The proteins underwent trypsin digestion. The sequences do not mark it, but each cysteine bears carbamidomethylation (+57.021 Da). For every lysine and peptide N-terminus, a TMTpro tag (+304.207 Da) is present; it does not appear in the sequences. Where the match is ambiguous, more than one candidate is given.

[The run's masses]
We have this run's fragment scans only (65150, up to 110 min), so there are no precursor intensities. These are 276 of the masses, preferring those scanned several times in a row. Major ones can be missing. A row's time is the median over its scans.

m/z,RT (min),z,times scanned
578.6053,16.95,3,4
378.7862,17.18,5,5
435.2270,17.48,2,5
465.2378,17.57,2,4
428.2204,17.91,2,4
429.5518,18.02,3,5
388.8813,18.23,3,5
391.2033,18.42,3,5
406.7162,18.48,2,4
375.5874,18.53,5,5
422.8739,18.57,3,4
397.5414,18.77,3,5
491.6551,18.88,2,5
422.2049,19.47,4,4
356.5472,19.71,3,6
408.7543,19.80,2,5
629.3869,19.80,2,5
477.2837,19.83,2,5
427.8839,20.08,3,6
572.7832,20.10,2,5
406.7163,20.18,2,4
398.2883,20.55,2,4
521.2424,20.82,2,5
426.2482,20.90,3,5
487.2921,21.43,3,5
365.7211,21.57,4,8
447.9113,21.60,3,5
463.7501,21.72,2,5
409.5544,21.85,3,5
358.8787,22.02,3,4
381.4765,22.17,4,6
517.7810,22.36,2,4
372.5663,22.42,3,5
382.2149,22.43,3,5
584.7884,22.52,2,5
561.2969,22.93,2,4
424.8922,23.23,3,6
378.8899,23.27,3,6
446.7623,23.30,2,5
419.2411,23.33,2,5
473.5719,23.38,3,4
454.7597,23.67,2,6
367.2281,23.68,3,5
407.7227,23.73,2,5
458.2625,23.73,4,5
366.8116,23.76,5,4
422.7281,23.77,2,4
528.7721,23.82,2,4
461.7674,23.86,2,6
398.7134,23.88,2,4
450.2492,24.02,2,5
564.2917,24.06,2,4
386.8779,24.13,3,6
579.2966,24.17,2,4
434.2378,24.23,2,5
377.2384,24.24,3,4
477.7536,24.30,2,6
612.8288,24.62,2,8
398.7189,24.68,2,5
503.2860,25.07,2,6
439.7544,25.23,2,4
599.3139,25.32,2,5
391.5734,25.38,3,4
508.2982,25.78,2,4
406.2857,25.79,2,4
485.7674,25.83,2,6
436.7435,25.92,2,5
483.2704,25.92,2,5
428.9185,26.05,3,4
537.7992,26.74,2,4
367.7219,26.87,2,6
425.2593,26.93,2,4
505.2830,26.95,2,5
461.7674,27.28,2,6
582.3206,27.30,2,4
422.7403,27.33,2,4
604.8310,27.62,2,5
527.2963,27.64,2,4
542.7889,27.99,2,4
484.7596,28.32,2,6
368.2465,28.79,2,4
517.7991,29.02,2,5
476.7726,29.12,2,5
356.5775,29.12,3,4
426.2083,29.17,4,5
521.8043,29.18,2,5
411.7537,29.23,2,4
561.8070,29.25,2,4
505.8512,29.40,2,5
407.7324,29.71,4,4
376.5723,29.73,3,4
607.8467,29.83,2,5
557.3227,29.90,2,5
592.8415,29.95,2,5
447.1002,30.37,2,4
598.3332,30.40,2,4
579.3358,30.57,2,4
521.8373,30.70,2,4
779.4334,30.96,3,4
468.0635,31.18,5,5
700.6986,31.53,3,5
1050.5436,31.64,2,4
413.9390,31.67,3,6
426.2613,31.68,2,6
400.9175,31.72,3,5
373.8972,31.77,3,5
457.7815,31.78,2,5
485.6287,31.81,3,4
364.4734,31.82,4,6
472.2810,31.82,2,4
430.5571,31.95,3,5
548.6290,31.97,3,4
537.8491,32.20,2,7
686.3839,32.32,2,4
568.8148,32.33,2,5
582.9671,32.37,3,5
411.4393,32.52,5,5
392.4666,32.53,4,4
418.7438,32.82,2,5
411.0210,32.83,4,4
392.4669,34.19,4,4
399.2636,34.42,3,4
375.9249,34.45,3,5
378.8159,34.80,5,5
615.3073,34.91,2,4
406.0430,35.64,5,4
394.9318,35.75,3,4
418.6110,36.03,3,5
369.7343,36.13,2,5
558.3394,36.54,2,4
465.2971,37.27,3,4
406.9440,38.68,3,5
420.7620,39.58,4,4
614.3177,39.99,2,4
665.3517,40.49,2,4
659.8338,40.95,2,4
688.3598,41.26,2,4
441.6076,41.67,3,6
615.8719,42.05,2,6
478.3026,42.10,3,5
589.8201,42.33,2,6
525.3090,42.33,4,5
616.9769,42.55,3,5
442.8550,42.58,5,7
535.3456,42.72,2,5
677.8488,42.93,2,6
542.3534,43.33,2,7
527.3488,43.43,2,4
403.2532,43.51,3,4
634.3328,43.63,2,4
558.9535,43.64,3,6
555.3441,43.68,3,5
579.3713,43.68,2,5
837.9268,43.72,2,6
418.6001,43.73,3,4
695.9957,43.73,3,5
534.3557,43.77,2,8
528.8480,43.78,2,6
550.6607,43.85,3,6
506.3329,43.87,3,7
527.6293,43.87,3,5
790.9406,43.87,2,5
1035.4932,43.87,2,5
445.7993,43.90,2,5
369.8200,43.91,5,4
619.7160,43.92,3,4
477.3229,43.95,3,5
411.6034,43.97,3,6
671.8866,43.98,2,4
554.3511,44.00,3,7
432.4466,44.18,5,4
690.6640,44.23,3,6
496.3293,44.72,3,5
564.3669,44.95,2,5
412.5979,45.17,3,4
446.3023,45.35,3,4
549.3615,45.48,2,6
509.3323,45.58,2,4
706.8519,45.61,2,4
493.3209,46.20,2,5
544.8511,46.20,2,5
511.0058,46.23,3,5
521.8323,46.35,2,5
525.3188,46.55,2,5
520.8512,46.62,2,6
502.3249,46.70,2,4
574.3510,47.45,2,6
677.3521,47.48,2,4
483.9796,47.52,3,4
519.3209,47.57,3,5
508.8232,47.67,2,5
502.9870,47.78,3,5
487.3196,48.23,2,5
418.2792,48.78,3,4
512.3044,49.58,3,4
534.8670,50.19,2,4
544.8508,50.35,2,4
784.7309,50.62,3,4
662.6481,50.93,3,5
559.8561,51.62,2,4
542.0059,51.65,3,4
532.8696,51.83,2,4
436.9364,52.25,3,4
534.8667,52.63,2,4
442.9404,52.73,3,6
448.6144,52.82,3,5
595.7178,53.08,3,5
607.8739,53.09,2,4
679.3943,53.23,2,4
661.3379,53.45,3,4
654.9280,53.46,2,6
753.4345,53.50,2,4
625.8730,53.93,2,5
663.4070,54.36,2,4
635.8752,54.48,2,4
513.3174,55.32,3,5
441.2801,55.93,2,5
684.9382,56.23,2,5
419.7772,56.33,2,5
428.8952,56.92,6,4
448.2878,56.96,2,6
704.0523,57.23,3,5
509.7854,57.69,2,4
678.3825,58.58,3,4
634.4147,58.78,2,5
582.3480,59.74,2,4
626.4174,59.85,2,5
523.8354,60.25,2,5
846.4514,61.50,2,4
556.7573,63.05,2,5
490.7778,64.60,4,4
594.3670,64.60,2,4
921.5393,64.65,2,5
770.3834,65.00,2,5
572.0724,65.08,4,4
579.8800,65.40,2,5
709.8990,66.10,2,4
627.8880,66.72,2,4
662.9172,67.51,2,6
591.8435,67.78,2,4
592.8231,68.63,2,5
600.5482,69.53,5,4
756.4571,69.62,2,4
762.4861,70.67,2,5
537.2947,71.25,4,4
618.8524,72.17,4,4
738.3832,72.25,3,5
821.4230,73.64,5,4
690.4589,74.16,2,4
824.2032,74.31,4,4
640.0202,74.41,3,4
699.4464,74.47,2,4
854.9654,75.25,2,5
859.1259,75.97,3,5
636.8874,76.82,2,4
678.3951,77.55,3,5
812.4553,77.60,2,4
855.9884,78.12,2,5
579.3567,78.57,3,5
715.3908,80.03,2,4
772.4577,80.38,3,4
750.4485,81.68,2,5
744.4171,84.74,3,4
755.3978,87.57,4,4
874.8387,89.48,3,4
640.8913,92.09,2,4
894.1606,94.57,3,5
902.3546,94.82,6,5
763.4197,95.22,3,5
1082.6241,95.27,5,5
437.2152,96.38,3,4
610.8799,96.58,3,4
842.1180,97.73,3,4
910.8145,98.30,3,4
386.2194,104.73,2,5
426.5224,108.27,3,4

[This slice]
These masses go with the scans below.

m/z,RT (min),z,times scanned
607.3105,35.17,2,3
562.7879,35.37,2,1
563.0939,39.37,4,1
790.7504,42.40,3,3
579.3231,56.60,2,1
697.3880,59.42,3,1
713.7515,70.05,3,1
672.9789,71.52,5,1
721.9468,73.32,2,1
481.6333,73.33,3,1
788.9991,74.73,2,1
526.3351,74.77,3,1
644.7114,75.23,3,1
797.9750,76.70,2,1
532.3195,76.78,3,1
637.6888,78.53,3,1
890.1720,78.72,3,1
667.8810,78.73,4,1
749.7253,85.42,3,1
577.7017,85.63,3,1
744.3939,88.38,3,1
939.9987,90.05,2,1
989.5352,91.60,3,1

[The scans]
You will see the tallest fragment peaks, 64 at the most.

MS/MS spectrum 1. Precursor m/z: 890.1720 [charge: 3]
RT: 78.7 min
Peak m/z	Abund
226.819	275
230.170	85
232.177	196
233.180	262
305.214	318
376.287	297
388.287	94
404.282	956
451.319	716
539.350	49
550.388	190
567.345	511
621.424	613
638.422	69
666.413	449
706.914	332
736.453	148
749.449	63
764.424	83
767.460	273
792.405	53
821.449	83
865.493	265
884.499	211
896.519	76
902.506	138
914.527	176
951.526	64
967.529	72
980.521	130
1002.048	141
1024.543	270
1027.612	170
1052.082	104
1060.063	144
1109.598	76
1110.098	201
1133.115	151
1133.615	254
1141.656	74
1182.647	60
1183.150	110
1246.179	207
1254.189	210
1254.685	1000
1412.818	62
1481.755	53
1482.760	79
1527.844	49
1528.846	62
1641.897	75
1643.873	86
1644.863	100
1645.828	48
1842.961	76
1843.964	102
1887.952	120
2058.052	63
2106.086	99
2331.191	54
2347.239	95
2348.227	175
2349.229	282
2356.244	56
Proposed peptides:
1) VYVTFLNDKDEDAVK, probability 0.99
Fragment matches:
whole tag: 305.214
a1: 376.287
b1: 404.282
y1: 451.319
a2: 539.350
y2: 550.388
b2: 567.345
y3: 621.424
a3: 638.422
b3: 666.413
y7++: 706.914
y4: 736.453
b4-H2O: 749.449
y8++: 764.424
b4: 767.460
internal-DKDE: 792.405
y9++: 821.449
y5: 865.493
precursor-NH3+++: 884.499
b5-H2O: 896.519
b10++: 902.506
b5: 914.527
y11++: 951.526
y6: 980.521
y12++: 1002.048
b12++: 1024.543
b6: 1027.612
b13++: 1060.063
b14++: 1109.598
y14++: 1133.115
y14++ isotope: 1133.615
b7: 1141.656
y7: 1412.818
y8: 1527.844
y8 isotope: 1528.846
y9: 1641.897

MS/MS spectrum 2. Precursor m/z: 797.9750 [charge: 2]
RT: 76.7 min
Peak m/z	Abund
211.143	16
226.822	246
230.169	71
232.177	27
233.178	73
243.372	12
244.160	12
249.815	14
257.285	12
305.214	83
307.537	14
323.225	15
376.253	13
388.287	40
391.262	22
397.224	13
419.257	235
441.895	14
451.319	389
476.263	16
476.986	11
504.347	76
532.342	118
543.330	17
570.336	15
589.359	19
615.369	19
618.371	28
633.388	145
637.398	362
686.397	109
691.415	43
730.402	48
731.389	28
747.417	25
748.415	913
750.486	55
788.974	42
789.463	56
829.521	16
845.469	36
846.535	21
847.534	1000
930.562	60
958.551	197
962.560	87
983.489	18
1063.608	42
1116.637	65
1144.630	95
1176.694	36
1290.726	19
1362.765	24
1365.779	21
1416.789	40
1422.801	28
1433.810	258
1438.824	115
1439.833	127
Proposed peptides:
1) NLTDPLWK, probability 0.99
Fragment matches:
internal-PL: 211.143
whole tag: 305.214
a1: 391.262
internal-PLW: 397.224
b1: 419.257
y1: 451.319
a2: 504.347
b2: 532.342
b3: 633.388
y2: 637.398
b4-H2O: 730.402
b4-NH3: 731.389
b4: 748.415
y3: 750.486
precursor-H2O++: 788.974
precursor-NH3++: 789.463
y4-H2O: 829.521
b5: 845.469
y4: 847.534
a6: 930.562
b6: 958.551
y5: 962.560
y6: 1063.608
a7: 1116.637
b7: 1144.630
y7: 1176.694

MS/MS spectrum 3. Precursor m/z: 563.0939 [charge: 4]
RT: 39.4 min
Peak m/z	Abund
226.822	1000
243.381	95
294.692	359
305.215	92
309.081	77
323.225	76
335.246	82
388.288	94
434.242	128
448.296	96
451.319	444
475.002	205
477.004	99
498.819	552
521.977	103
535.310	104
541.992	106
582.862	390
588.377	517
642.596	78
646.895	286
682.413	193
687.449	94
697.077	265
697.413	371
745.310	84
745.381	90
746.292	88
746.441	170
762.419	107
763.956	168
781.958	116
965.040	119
Proposed peptides:
1) KSATPAQAQAVHK, probability 0.99
Fragment matches:
y2++: 294.692
whole tag: 305.215
b3++: 448.296
y1: 451.319
b4++: 498.819
b6++: 582.862
y2: 588.377
b7++: 646.895
b8++: 682.413
y3: 687.449
b9++: 746.441
b10++: 781.958

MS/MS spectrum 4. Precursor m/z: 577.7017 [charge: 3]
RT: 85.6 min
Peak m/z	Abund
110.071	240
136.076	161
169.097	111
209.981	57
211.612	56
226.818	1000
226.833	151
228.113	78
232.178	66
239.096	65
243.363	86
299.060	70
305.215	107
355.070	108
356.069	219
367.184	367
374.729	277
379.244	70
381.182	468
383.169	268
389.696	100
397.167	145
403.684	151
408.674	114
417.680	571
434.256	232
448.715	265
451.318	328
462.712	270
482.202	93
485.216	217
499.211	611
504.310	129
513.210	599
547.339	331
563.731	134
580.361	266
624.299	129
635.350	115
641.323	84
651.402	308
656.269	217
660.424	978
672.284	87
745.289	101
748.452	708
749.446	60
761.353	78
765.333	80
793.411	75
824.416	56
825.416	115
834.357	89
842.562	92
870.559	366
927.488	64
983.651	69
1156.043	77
Proposed peptides:
1) ELLPLIPAEK, probability 0.99
Fragment matches:
whole tag: 305.215
y4++: 374.729
b1: 434.256
y1: 451.318
b2: 547.339
y2: 580.361
y3: 651.402
b3: 660.424
y4: 748.452
a5: 842.562
b5: 870.559
b6: 983.651

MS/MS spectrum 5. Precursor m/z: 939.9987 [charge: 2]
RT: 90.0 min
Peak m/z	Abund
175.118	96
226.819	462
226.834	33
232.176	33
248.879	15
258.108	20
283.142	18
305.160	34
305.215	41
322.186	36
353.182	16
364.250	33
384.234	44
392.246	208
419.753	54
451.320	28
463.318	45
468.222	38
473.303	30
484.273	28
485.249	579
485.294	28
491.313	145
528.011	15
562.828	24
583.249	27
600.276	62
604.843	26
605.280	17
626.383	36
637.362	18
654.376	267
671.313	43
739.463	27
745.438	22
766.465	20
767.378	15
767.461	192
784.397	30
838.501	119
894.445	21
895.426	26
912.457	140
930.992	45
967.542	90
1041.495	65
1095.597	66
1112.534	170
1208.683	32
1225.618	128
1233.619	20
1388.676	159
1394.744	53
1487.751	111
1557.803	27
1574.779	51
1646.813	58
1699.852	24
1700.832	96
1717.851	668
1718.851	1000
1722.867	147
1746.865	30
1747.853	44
Proposed peptides:
1) SVYIAEQLADYFR, probability 0.99
Fragment matches:
y1: 175.118
internal-EQ: 258.108
y2-NH3: 305.160
whole tag: 305.215
y2: 322.186
a1: 364.250
b1: 392.246
a2: 463.318
y3-NH3: 468.222
b2-H2O: 473.303
y3: 485.249
b2: 491.313
y4-NH3: 583.249
y4: 600.276
a3: 626.383
b3: 654.376
y5: 671.313
a4: 739.463
b4: 767.461
y6: 784.397
b5: 838.501
y7-H2O: 894.445
y7-NH3: 895.426
y7: 912.457
precursor-H2O++: 930.992
b6: 967.542
y8: 1041.495
b7: 1095.597
y9: 1112.534
b8: 1208.683
y10: 1225.618
y11: 1388.676
b10: 1394.744
y12: 1487.751
b11: 1557.803

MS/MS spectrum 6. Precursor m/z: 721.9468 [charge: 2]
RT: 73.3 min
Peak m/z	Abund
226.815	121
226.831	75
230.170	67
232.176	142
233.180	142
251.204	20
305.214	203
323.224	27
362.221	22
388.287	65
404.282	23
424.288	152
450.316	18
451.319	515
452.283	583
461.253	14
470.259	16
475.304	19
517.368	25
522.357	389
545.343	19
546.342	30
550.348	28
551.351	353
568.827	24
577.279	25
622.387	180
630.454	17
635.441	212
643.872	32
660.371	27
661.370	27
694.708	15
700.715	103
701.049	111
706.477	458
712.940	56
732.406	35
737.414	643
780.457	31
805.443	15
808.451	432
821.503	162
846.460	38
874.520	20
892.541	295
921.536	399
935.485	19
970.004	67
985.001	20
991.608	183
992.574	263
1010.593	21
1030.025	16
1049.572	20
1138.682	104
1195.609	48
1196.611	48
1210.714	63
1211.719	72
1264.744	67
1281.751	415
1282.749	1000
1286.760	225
Proposed peptides:
1) FVADALAK, probability 0.99
Fragment matches:
whole tag: 305.214
a1: 424.288
y1: 451.319
b1: 452.283
y2: 522.357
b2: 551.351
b3: 622.387
y3: 635.441
y4: 706.477
precursor-H2O++: 712.940
b4: 737.414
a5: 780.457
b5: 808.451
y5: 821.503
y6: 892.541
b6: 921.536
y7: 991.608
b7: 992.574

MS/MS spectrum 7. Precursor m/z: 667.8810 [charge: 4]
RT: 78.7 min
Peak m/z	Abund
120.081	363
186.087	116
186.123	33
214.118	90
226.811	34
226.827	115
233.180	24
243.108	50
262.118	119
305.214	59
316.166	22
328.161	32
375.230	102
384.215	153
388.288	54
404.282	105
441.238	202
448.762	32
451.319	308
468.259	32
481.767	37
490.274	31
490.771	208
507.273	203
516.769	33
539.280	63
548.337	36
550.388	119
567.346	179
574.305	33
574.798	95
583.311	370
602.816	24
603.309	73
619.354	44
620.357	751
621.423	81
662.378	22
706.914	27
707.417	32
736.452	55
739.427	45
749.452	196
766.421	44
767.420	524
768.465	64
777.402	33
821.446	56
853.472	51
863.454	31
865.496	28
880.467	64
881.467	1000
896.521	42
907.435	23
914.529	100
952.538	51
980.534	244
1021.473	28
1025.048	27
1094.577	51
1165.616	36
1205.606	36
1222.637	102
Same neutral mass as scan 1, at another charge and at about the same time. The peaks in common include scan 1's b5, y1, y2, y3, y4, y5, y7++ and y9++.
Proposed peptides:
1) VYVTFLNDKDEDAVK, probability 0.99
Fragment matches:
immonium F: 120.081
whole tag: 305.214
b1: 404.282
y1: 451.319
y2: 550.388
b2: 567.346
y3: 621.423
internal-NDK: 662.378
y7++: 706.914
y7++ isotope: 707.417
y4: 736.452
b4-H2O: 749.452
internal-NDKD: 777.402
y9++: 821.446
y5: 865.496
b5-H2O: 896.521
b5: 914.529

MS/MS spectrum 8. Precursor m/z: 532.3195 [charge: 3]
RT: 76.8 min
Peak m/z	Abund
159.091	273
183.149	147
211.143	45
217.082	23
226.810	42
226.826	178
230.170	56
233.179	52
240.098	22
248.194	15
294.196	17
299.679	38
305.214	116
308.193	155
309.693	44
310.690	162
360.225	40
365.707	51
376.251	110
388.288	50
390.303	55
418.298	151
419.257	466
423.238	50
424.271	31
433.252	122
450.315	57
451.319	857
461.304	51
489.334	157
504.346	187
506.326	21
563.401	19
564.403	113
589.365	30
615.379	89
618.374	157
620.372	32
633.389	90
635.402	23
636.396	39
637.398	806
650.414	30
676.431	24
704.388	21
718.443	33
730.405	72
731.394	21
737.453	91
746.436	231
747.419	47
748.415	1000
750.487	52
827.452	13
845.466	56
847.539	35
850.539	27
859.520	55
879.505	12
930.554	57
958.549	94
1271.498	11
Same neutral mass as scan 2, in a different charge state and at about the same time. Recurring here: that scan's b3, b4, b5, b6, y1, y2, y3 and y4.
Proposed peptides:
1) NLTDPLWK, probability 0.99
Fragment matches:
immonium W: 159.091
internal-PL-CO: 183.149
internal-PL: 211.143
internal-TD: 217.082
whole tag: 305.214
y2-NH3++: 310.690
b1: 419.257
y4++: 424.271
y1: 451.319
a2: 504.346
b3-H2O: 615.379
y2-NH3: 620.372
b3: 633.389
y2: 637.398
b4-H2O: 730.405
b4-NH3: 731.394
b4: 748.415
y3: 750.487
b5-H2O: 827.452
b5: 845.466
y4: 847.539
a6: 930.554
b6: 958.549

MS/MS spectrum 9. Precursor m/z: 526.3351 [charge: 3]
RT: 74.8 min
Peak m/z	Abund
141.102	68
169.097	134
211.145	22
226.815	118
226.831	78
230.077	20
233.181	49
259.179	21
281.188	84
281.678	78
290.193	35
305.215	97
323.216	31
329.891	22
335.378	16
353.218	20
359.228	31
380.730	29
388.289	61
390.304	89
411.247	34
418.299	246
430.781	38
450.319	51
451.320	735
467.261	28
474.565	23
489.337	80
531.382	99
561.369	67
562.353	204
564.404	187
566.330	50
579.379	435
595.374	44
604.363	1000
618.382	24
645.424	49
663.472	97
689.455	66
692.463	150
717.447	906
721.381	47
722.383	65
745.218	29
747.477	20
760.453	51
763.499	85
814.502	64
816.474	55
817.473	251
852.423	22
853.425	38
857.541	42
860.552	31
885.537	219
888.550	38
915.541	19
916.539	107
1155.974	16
Proposed peptides:
1) LADLPAIQK, probability 0.99
Fragment matches:
internal-PA-CO: 141.102
internal-PA: 169.097
internal-LP: 211.145
y2-NH3++: 281.678
y2++: 290.193
whole tag: 305.215
a1: 390.304
b1: 418.299
y5++: 430.781
y1: 451.320
b2: 489.337
y2-H2O: 561.369
y2-NH3: 562.353
y2: 579.379
b3: 604.363
a4: 689.455
y3: 692.463
b4: 717.447
y4: 763.499
b5: 814.502
a6: 857.541
y5: 860.552
b6: 885.537

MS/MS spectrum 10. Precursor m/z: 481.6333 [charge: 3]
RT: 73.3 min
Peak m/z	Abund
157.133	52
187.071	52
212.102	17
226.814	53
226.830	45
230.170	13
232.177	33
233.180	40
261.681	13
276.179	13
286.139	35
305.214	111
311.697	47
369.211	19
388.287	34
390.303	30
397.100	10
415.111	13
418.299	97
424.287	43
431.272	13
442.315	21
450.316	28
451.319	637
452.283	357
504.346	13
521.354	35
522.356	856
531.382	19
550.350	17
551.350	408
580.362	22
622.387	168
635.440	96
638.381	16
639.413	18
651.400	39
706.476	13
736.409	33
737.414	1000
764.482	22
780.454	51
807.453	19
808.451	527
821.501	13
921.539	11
Same neutral mass as scan 6, at another charge and at about the same time. The peaks in common include that scan's b4, b5, b6, y1, y2, y3, y4 and y5.
Proposed peptides:
1) FVADALAK, probability 0.99
Fragment matches:
internal-AD: 187.071
y2++: 261.681
internal-VAD: 286.139
whole tag: 305.214
a1: 424.287
y1: 451.319
b1: 452.283
y2-H2O: 504.346
y2: 522.356
b2: 551.350
b3: 622.387
y3: 635.440
y4: 706.476
b4: 737.414
a5: 780.454
b5: 808.451
y5: 821.501
b6: 921.539

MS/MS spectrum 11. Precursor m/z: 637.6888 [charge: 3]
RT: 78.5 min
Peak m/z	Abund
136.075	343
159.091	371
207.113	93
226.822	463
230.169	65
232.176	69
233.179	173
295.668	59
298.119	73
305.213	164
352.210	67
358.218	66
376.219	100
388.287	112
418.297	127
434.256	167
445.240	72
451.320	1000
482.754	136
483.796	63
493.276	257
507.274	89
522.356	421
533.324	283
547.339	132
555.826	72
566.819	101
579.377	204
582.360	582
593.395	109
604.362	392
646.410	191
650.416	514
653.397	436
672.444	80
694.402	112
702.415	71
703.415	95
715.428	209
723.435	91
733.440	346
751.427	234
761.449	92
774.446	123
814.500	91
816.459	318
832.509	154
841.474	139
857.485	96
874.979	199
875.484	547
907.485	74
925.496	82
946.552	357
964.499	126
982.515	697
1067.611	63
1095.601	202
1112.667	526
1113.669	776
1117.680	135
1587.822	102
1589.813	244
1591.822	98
Proposed peptides:
1) EIGFSSGIYAMK, probability 0.99
Fragment matches:
immonium Y: 136.075
whole tag: 305.213
b1: 434.256
y1: 451.320
b2: 547.339
y2: 582.360
b3: 604.362
y3: 653.397
a4: 723.435
b4: 751.427
y4: 816.459
b6-H2O: 907.485
b6: 925.496
b7-H2O: 964.499
b7: 982.515
a8: 1067.611
b8: 1095.601
Probable second peptide in the scan: LDISVNWQGAAK (3+), giving y2 522.356, b2 533.324, y3 593.395, b3 646.410, y4 650.416, b4 733.440, b5 832.509, b6 946.552

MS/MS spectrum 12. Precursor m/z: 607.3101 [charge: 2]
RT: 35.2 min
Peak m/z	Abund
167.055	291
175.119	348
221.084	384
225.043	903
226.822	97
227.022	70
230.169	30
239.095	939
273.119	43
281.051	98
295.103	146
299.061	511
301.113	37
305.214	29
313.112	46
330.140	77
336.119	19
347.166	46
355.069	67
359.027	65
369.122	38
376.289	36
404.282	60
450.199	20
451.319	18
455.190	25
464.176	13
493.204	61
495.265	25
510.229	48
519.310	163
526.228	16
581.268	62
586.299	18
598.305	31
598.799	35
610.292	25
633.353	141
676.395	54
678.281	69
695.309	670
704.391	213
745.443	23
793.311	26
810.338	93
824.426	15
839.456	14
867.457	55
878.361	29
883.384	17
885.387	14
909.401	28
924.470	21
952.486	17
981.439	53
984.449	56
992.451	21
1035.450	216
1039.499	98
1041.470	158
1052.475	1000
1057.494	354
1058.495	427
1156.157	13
Proposed peptides:
1) VDNAYGDR, probability 0.99
Fragment matches:
y1: 175.119
y2-NH3: 273.119
internal-DNA: 301.113
whole tag: 305.214
y3-NH3: 330.140
internal-YGD: 336.119
y3: 347.166
a1: 376.289
b1: 404.282
internal-DNAY: 464.176
y4-NH3: 493.204
y4: 510.229
b2: 519.310
y5: 581.268
precursor-H2O++: 598.305
precursor-NH3++: 598.799
b3: 633.353
a4: 676.395
y6-NH3: 678.281
y6: 695.309
b4: 704.391
y7-NH3: 793.311
y7: 810.338
a5: 839.456
b5: 867.457
b6: 924.470
b7: 1039.499

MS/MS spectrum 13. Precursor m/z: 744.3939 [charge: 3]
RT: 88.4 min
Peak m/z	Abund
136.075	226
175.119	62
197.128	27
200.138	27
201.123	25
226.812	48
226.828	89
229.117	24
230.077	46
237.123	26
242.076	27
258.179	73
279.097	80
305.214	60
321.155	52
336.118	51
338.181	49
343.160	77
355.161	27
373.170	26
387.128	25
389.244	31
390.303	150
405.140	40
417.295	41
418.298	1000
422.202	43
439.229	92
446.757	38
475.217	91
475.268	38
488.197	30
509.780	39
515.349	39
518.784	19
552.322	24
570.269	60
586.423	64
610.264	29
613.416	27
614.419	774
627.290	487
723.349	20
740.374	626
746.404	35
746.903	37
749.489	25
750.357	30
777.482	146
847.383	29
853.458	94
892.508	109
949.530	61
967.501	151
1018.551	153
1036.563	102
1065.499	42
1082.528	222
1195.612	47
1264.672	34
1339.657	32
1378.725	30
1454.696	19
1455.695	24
Proposed peptides:
1) IPVYDGSLDNIIGMTYR, probability 0.99
Fragment matches:
immonium Y: 136.075
y1: 175.119
internal-PV: 197.128
internal-SL: 201.123
internal-LD: 229.117
internal-DN: 230.077
internal-YD: 279.097
whole tag: 305.214
y2-NH3: 321.155
internal-YDG: 336.118
y2: 338.181
internal-LDN: 343.160
internal-DGSL: 373.170
a1: 390.303
b1: 418.298
y3-NH3: 422.202
y3: 439.229
internal-PVYD: 475.217
b2: 515.349
y4: 570.269
a3: 586.423
y5-NH3: 610.264
b3: 614.419
y5: 627.290
y6-NH3: 723.349
y6: 740.374
a4: 749.489
b4: 777.482
y7: 853.458
b5: 892.508
b6: 949.530
y8: 967.501
b7-H2O: 1018.551
b7: 1036.563
y9-NH3: 1065.499
y9: 1082.528
y10: 1195.612
b9: 1264.672
y12: 1339.657
b10: 1378.725
y13: 1454.696
y13 isotope: 1455.695

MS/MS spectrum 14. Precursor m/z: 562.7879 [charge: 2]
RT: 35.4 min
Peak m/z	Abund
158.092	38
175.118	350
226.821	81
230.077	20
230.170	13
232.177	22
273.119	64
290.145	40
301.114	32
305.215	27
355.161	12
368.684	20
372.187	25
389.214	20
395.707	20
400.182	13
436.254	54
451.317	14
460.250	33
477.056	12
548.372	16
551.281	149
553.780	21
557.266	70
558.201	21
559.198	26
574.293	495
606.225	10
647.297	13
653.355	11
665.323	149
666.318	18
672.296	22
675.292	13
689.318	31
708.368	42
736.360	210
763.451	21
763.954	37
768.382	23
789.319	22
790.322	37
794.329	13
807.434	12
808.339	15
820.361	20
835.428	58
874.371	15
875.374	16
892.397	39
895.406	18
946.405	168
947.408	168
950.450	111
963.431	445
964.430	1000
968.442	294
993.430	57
Proposed peptides:
1) MDNAVDR, probability 0.99
Fragment matches:
y1-NH3: 158.092
y1: 175.118
internal-DN: 230.077
y2-NH3: 273.119
y2: 290.145
internal-DNA: 301.114
whole tag: 305.215
y3-NH3: 372.187
y3: 389.214
internal-DNAV: 400.182
b1: 436.254
y4: 460.250
b2: 551.281
precursor-H2O++: 553.780
y5-NH3: 557.266
y5: 574.293
b3: 665.323
y6-NH3: 672.296
y6: 689.318
a4: 708.368
b4: 736.360
a5: 807.434
b5: 835.428
b6: 950.450

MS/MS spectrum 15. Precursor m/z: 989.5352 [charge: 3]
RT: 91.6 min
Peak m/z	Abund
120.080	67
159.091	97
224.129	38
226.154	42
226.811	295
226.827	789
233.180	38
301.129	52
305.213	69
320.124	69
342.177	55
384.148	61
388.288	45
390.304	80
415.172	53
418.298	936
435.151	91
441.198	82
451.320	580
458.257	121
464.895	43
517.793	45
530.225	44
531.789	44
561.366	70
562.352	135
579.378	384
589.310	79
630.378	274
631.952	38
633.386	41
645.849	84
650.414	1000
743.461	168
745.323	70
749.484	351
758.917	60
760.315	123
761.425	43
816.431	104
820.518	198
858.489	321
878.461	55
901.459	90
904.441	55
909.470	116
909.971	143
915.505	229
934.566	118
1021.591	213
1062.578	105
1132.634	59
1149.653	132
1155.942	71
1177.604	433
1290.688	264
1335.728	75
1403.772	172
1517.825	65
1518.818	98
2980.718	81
Proposed peptides:
1) LPDLDGFDLLNNWQSNAVAQK, probability 0.99
Fragment matches:
immonium F: 120.080
immonium W: 159.091
internal-NW: 301.129
whole tag: 305.213
internal-DGF: 320.124
internal-LNN: 342.177
a1: 390.304
internal-NNW: 415.172
b1: 418.298
internal-DGFD: 435.151
internal-PDLD: 441.198
y1: 451.320
y2-H2O: 561.366
y2-NH3: 562.352
y2: 579.378
b3: 630.378
y3-NH3: 633.386
y3: 650.414
b4: 743.461
y4: 749.484
y5: 820.518
b5: 858.489
b6: 915.505
y6: 934.566
y7: 1021.591
b7: 1062.578
y8-NH3: 1132.634
y8: 1149.653
b8: 1177.604
b9: 1290.688
y9: 1335.728
b10: 1403.772
b11: 1517.825
b11 isotope: 1518.818

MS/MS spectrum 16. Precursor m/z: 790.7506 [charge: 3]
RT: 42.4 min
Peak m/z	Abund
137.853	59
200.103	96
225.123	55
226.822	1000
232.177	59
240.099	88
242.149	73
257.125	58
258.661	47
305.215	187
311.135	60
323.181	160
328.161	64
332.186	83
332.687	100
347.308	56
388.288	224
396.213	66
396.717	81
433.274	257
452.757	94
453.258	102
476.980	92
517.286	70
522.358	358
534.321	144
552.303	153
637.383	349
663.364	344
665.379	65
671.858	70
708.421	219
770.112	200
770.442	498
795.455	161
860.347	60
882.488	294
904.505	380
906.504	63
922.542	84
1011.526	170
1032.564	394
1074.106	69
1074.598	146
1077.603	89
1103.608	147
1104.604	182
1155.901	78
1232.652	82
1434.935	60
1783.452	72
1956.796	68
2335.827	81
Proposed peptides:
1) QTEQLQAQQESSADKA, probability 0.99
Fragment matches:
whole tag: 305.215
internal-QAQ: 328.161
b1: 433.274
y2: 522.358
b2: 534.321
y3: 637.383
b3: 663.364
y4: 708.421
y5: 795.455
y6: 882.488
b5: 904.505
y7: 1011.526
b6: 1032.564
b7: 1103.608
b7 isotope: 1104.604

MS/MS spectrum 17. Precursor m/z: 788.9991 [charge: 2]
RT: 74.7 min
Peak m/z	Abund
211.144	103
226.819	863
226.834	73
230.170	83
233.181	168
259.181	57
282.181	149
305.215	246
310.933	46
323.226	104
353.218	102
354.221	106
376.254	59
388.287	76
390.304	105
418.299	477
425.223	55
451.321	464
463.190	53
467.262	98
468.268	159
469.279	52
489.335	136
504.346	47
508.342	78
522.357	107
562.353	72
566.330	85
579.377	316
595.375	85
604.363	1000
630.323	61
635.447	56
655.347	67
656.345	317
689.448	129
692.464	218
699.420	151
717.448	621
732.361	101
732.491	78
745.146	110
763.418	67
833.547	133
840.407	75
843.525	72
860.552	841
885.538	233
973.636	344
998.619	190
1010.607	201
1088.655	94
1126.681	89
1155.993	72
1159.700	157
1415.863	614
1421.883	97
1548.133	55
The same neutral mass as scan 9, at another charge and at about the same time. The peaks in common include scan 9's b2, b3, b4, b6, y1, y2, y3 and y5.
Proposed peptides:
1) LADLPAIQK, probability 0.99
Fragment matches:
internal-LP: 211.144
internal-LPA: 282.181
whole tag: 305.215
a1: 390.304
b1: 418.299
y1: 451.321
b2: 489.335
y2-NH3: 562.353
y2: 579.377
b3: 604.363
a4: 689.448
y3: 692.464
b4: 717.448
y5-NH3: 843.525
y5: 860.552
b6: 885.538
y6: 973.636
b7: 998.619
y7: 1088.655
b8: 1126.681
y8: 1159.700

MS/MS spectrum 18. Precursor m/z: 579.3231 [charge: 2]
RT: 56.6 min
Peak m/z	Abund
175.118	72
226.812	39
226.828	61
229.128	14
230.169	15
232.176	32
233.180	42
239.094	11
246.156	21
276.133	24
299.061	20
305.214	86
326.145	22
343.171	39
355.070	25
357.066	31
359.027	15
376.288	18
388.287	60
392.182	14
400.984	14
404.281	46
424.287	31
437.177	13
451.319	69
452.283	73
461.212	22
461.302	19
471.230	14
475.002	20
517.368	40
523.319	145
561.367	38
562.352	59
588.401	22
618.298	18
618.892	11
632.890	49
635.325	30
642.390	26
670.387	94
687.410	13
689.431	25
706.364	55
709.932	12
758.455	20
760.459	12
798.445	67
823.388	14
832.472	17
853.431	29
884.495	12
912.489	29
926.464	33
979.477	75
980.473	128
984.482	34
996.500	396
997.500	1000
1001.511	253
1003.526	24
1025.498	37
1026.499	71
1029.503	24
Proposed peptides:
1) FAFQNAR, probability 0.99
Fragment matches:
y1: 175.118
y2-NH3: 229.128
y2: 246.156
whole tag: 305.214
y3-NH3: 343.171
a1: 424.287
b1: 452.283
y4-NH3: 471.230
b2: 523.319
y5-NH3: 618.298
y5: 635.325
a3: 642.390
b3: 670.387
y6: 706.364
b4: 798.445
a5: 884.495
b5: 912.489

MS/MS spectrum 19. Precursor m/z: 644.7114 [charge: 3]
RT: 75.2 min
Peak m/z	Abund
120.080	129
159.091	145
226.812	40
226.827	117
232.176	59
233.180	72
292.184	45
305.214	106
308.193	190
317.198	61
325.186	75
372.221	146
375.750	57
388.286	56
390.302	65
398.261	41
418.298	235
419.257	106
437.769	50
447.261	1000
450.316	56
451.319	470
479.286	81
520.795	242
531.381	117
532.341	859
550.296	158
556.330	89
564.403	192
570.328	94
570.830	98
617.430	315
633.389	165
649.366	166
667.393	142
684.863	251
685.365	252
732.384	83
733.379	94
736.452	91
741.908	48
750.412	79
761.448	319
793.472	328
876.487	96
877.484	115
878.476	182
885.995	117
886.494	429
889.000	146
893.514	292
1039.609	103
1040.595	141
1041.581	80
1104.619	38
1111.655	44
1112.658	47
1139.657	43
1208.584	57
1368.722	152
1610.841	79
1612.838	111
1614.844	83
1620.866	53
Proposed peptides:
1) RFAVDFVGGDLK, probability 0.99
Fragment matches:
immonium F: 120.080
whole tag: 305.214
y6-H2O++: 437.769
b5++: 447.261
y1: 451.319
b6++: 520.795
y2: 564.403
b7++: 570.328
b7++ isotope: 570.830
b10++: 684.863
b10++ isotope: 685.365
y4: 736.452
y5: 793.472
b5-NH3: 876.487
b5: 893.514
y7: 1039.609
a7: 1111.655
a7 isotope: 1112.658
b7: 1139.657
b10: 1368.722
Probable second peptide in the scan: NMVTQWGFSEK (3+), giving b2 550.296, b3 649.366, y3 667.393, b4 750.412, b5 878.476

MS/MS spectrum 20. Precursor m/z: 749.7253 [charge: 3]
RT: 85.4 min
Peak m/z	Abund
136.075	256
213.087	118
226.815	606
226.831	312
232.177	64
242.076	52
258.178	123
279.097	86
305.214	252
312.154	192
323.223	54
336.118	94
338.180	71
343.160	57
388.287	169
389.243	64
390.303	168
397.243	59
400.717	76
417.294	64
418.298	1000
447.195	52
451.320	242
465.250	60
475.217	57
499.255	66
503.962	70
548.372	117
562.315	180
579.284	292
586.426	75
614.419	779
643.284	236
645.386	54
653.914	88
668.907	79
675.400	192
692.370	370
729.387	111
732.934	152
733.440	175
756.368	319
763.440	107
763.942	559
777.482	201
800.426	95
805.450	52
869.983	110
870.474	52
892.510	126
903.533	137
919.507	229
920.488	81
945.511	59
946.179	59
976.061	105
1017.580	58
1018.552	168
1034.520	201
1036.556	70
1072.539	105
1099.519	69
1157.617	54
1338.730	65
Against scan 13, this peptide measures about 15.99 Da heavier. Recurring here: that scan's b1, b3, b4, b5, b7 and y2. Moved by the same mass: that scan's y5 to 643.284, y6 to 756.368.
Proposed peptides:
1) IPVYDGSLDNIIGM[Oxidation]TYR, probability 0.99
Fragment matches:
immonium Y: 136.075
whole tag: 305.214
internal-YDG: 336.118
y2: 338.180
internal-LDN: 343.160
a1: 390.303
b1: 418.298
internal-PVYD: 475.217
y5-CH4SO: 579.284
a3: 586.426
b3: 614.419
y5: 643.284
y6-CH4SO: 692.370
y6: 756.368
b4: 777.482
y7-CH4SO: 805.450
b5: 892.510
b7-H2O: 1018.552
y9-CH4SO: 1034.520
b7: 1036.556

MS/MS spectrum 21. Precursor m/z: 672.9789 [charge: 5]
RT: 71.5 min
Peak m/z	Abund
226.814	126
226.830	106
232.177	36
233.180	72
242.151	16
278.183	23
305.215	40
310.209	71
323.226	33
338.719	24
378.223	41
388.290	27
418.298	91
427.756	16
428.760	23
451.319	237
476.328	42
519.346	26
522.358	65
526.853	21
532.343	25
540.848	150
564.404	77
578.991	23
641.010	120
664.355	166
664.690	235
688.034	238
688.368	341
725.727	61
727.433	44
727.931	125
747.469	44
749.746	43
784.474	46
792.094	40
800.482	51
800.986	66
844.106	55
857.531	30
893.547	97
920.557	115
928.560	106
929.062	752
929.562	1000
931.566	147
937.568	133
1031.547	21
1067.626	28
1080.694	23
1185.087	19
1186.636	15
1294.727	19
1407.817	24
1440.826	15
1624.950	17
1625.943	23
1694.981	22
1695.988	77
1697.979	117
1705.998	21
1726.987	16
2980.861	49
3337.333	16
Proposed peptides: no confident match

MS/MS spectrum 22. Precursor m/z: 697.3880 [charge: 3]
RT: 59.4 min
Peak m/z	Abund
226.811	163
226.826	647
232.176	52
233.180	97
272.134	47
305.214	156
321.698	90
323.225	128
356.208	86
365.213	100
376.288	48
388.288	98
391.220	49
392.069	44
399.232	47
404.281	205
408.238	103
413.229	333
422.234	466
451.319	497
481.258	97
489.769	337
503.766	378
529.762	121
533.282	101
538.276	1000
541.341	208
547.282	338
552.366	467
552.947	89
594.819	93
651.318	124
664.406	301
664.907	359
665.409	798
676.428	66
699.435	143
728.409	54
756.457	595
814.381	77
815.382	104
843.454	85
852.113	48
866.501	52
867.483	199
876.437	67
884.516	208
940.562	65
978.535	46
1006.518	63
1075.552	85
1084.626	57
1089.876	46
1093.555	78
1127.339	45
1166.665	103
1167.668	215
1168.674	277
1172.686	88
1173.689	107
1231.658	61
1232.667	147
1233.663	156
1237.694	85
Proposed peptides:
1) VHTSNYSIQGFTK, probability 0.99
Fragment matches:
whole tag: 305.214
b3++: 321.698
b4-H2O++: 356.208
b4++: 365.213
a1: 376.288
b1: 404.281
b5-H2O++: 413.229
b5++: 422.234
y1: 451.319
b6++: 503.766
b7-H2O++: 538.276
b2: 541.341
b7++: 547.282
y2: 552.366
b8-H2O++: 594.819
y3: 699.435
y4: 756.457
b5: 843.454
y5-H2O: 866.501
y5-NH3: 867.483
y5: 884.516
a6: 978.535
b6: 1006.518
b7-H2O: 1075.552
y7: 1084.626
b7: 1093.555

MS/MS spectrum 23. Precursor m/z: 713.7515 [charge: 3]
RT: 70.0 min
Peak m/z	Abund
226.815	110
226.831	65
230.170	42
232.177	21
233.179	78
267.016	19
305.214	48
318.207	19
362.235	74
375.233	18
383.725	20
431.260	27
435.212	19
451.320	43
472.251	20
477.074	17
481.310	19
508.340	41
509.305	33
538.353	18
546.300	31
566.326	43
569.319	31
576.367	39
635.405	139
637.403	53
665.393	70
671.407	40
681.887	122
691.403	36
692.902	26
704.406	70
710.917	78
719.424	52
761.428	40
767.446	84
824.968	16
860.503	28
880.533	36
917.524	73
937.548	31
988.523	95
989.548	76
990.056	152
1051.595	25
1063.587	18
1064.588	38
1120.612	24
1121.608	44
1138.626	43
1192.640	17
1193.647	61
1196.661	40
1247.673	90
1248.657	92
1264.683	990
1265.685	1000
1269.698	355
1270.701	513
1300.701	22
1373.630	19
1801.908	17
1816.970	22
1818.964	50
Proposed peptides:
1) SVLDKPGFGVELNR, probability 0.60
2) other, probability 0.40
Fragment matches:
whole tag: 305.214
b5++: 576.367
y10++: 710.917
b4: 719.424
y12++: 824.968
b11-H2O++: 860.503
b12-NH3++: 917.524
y9: 988.523

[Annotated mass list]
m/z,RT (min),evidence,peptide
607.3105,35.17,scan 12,VDNAYGDR
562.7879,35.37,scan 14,MDNAVDR
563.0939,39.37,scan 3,KSATPAQAQAVHK
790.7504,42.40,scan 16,QTEQLQAQQESSADKA
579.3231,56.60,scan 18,FAFQNAR
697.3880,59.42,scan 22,VHTSNYSIQGFTK
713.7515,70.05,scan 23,SVLDKPGFGVELNR (uncertain)
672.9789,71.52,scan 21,no label
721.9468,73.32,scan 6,FVADALAK
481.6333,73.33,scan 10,FVADALAK
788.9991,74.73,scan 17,LADLPAIQK
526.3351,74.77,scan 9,LADLPAIQK
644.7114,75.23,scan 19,RFAVDFVGGDLK
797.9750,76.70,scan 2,NLTDPLWK
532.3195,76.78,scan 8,NLTDPLWK
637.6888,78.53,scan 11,EIGFSSGIYAMK
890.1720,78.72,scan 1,VYVTFLNDKDEDAVK
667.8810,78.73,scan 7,VYVTFLNDKDEDAVK
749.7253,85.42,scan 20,IPVYDGSLDNIIGM[Oxidation]TYR
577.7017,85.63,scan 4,ELLPLIPAEK
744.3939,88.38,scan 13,IPVYDGSLDNIIGMTYR
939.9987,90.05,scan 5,SVYIAEQLADYFR
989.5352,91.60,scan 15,LPDLDGFDLLNNWQSNAVAQK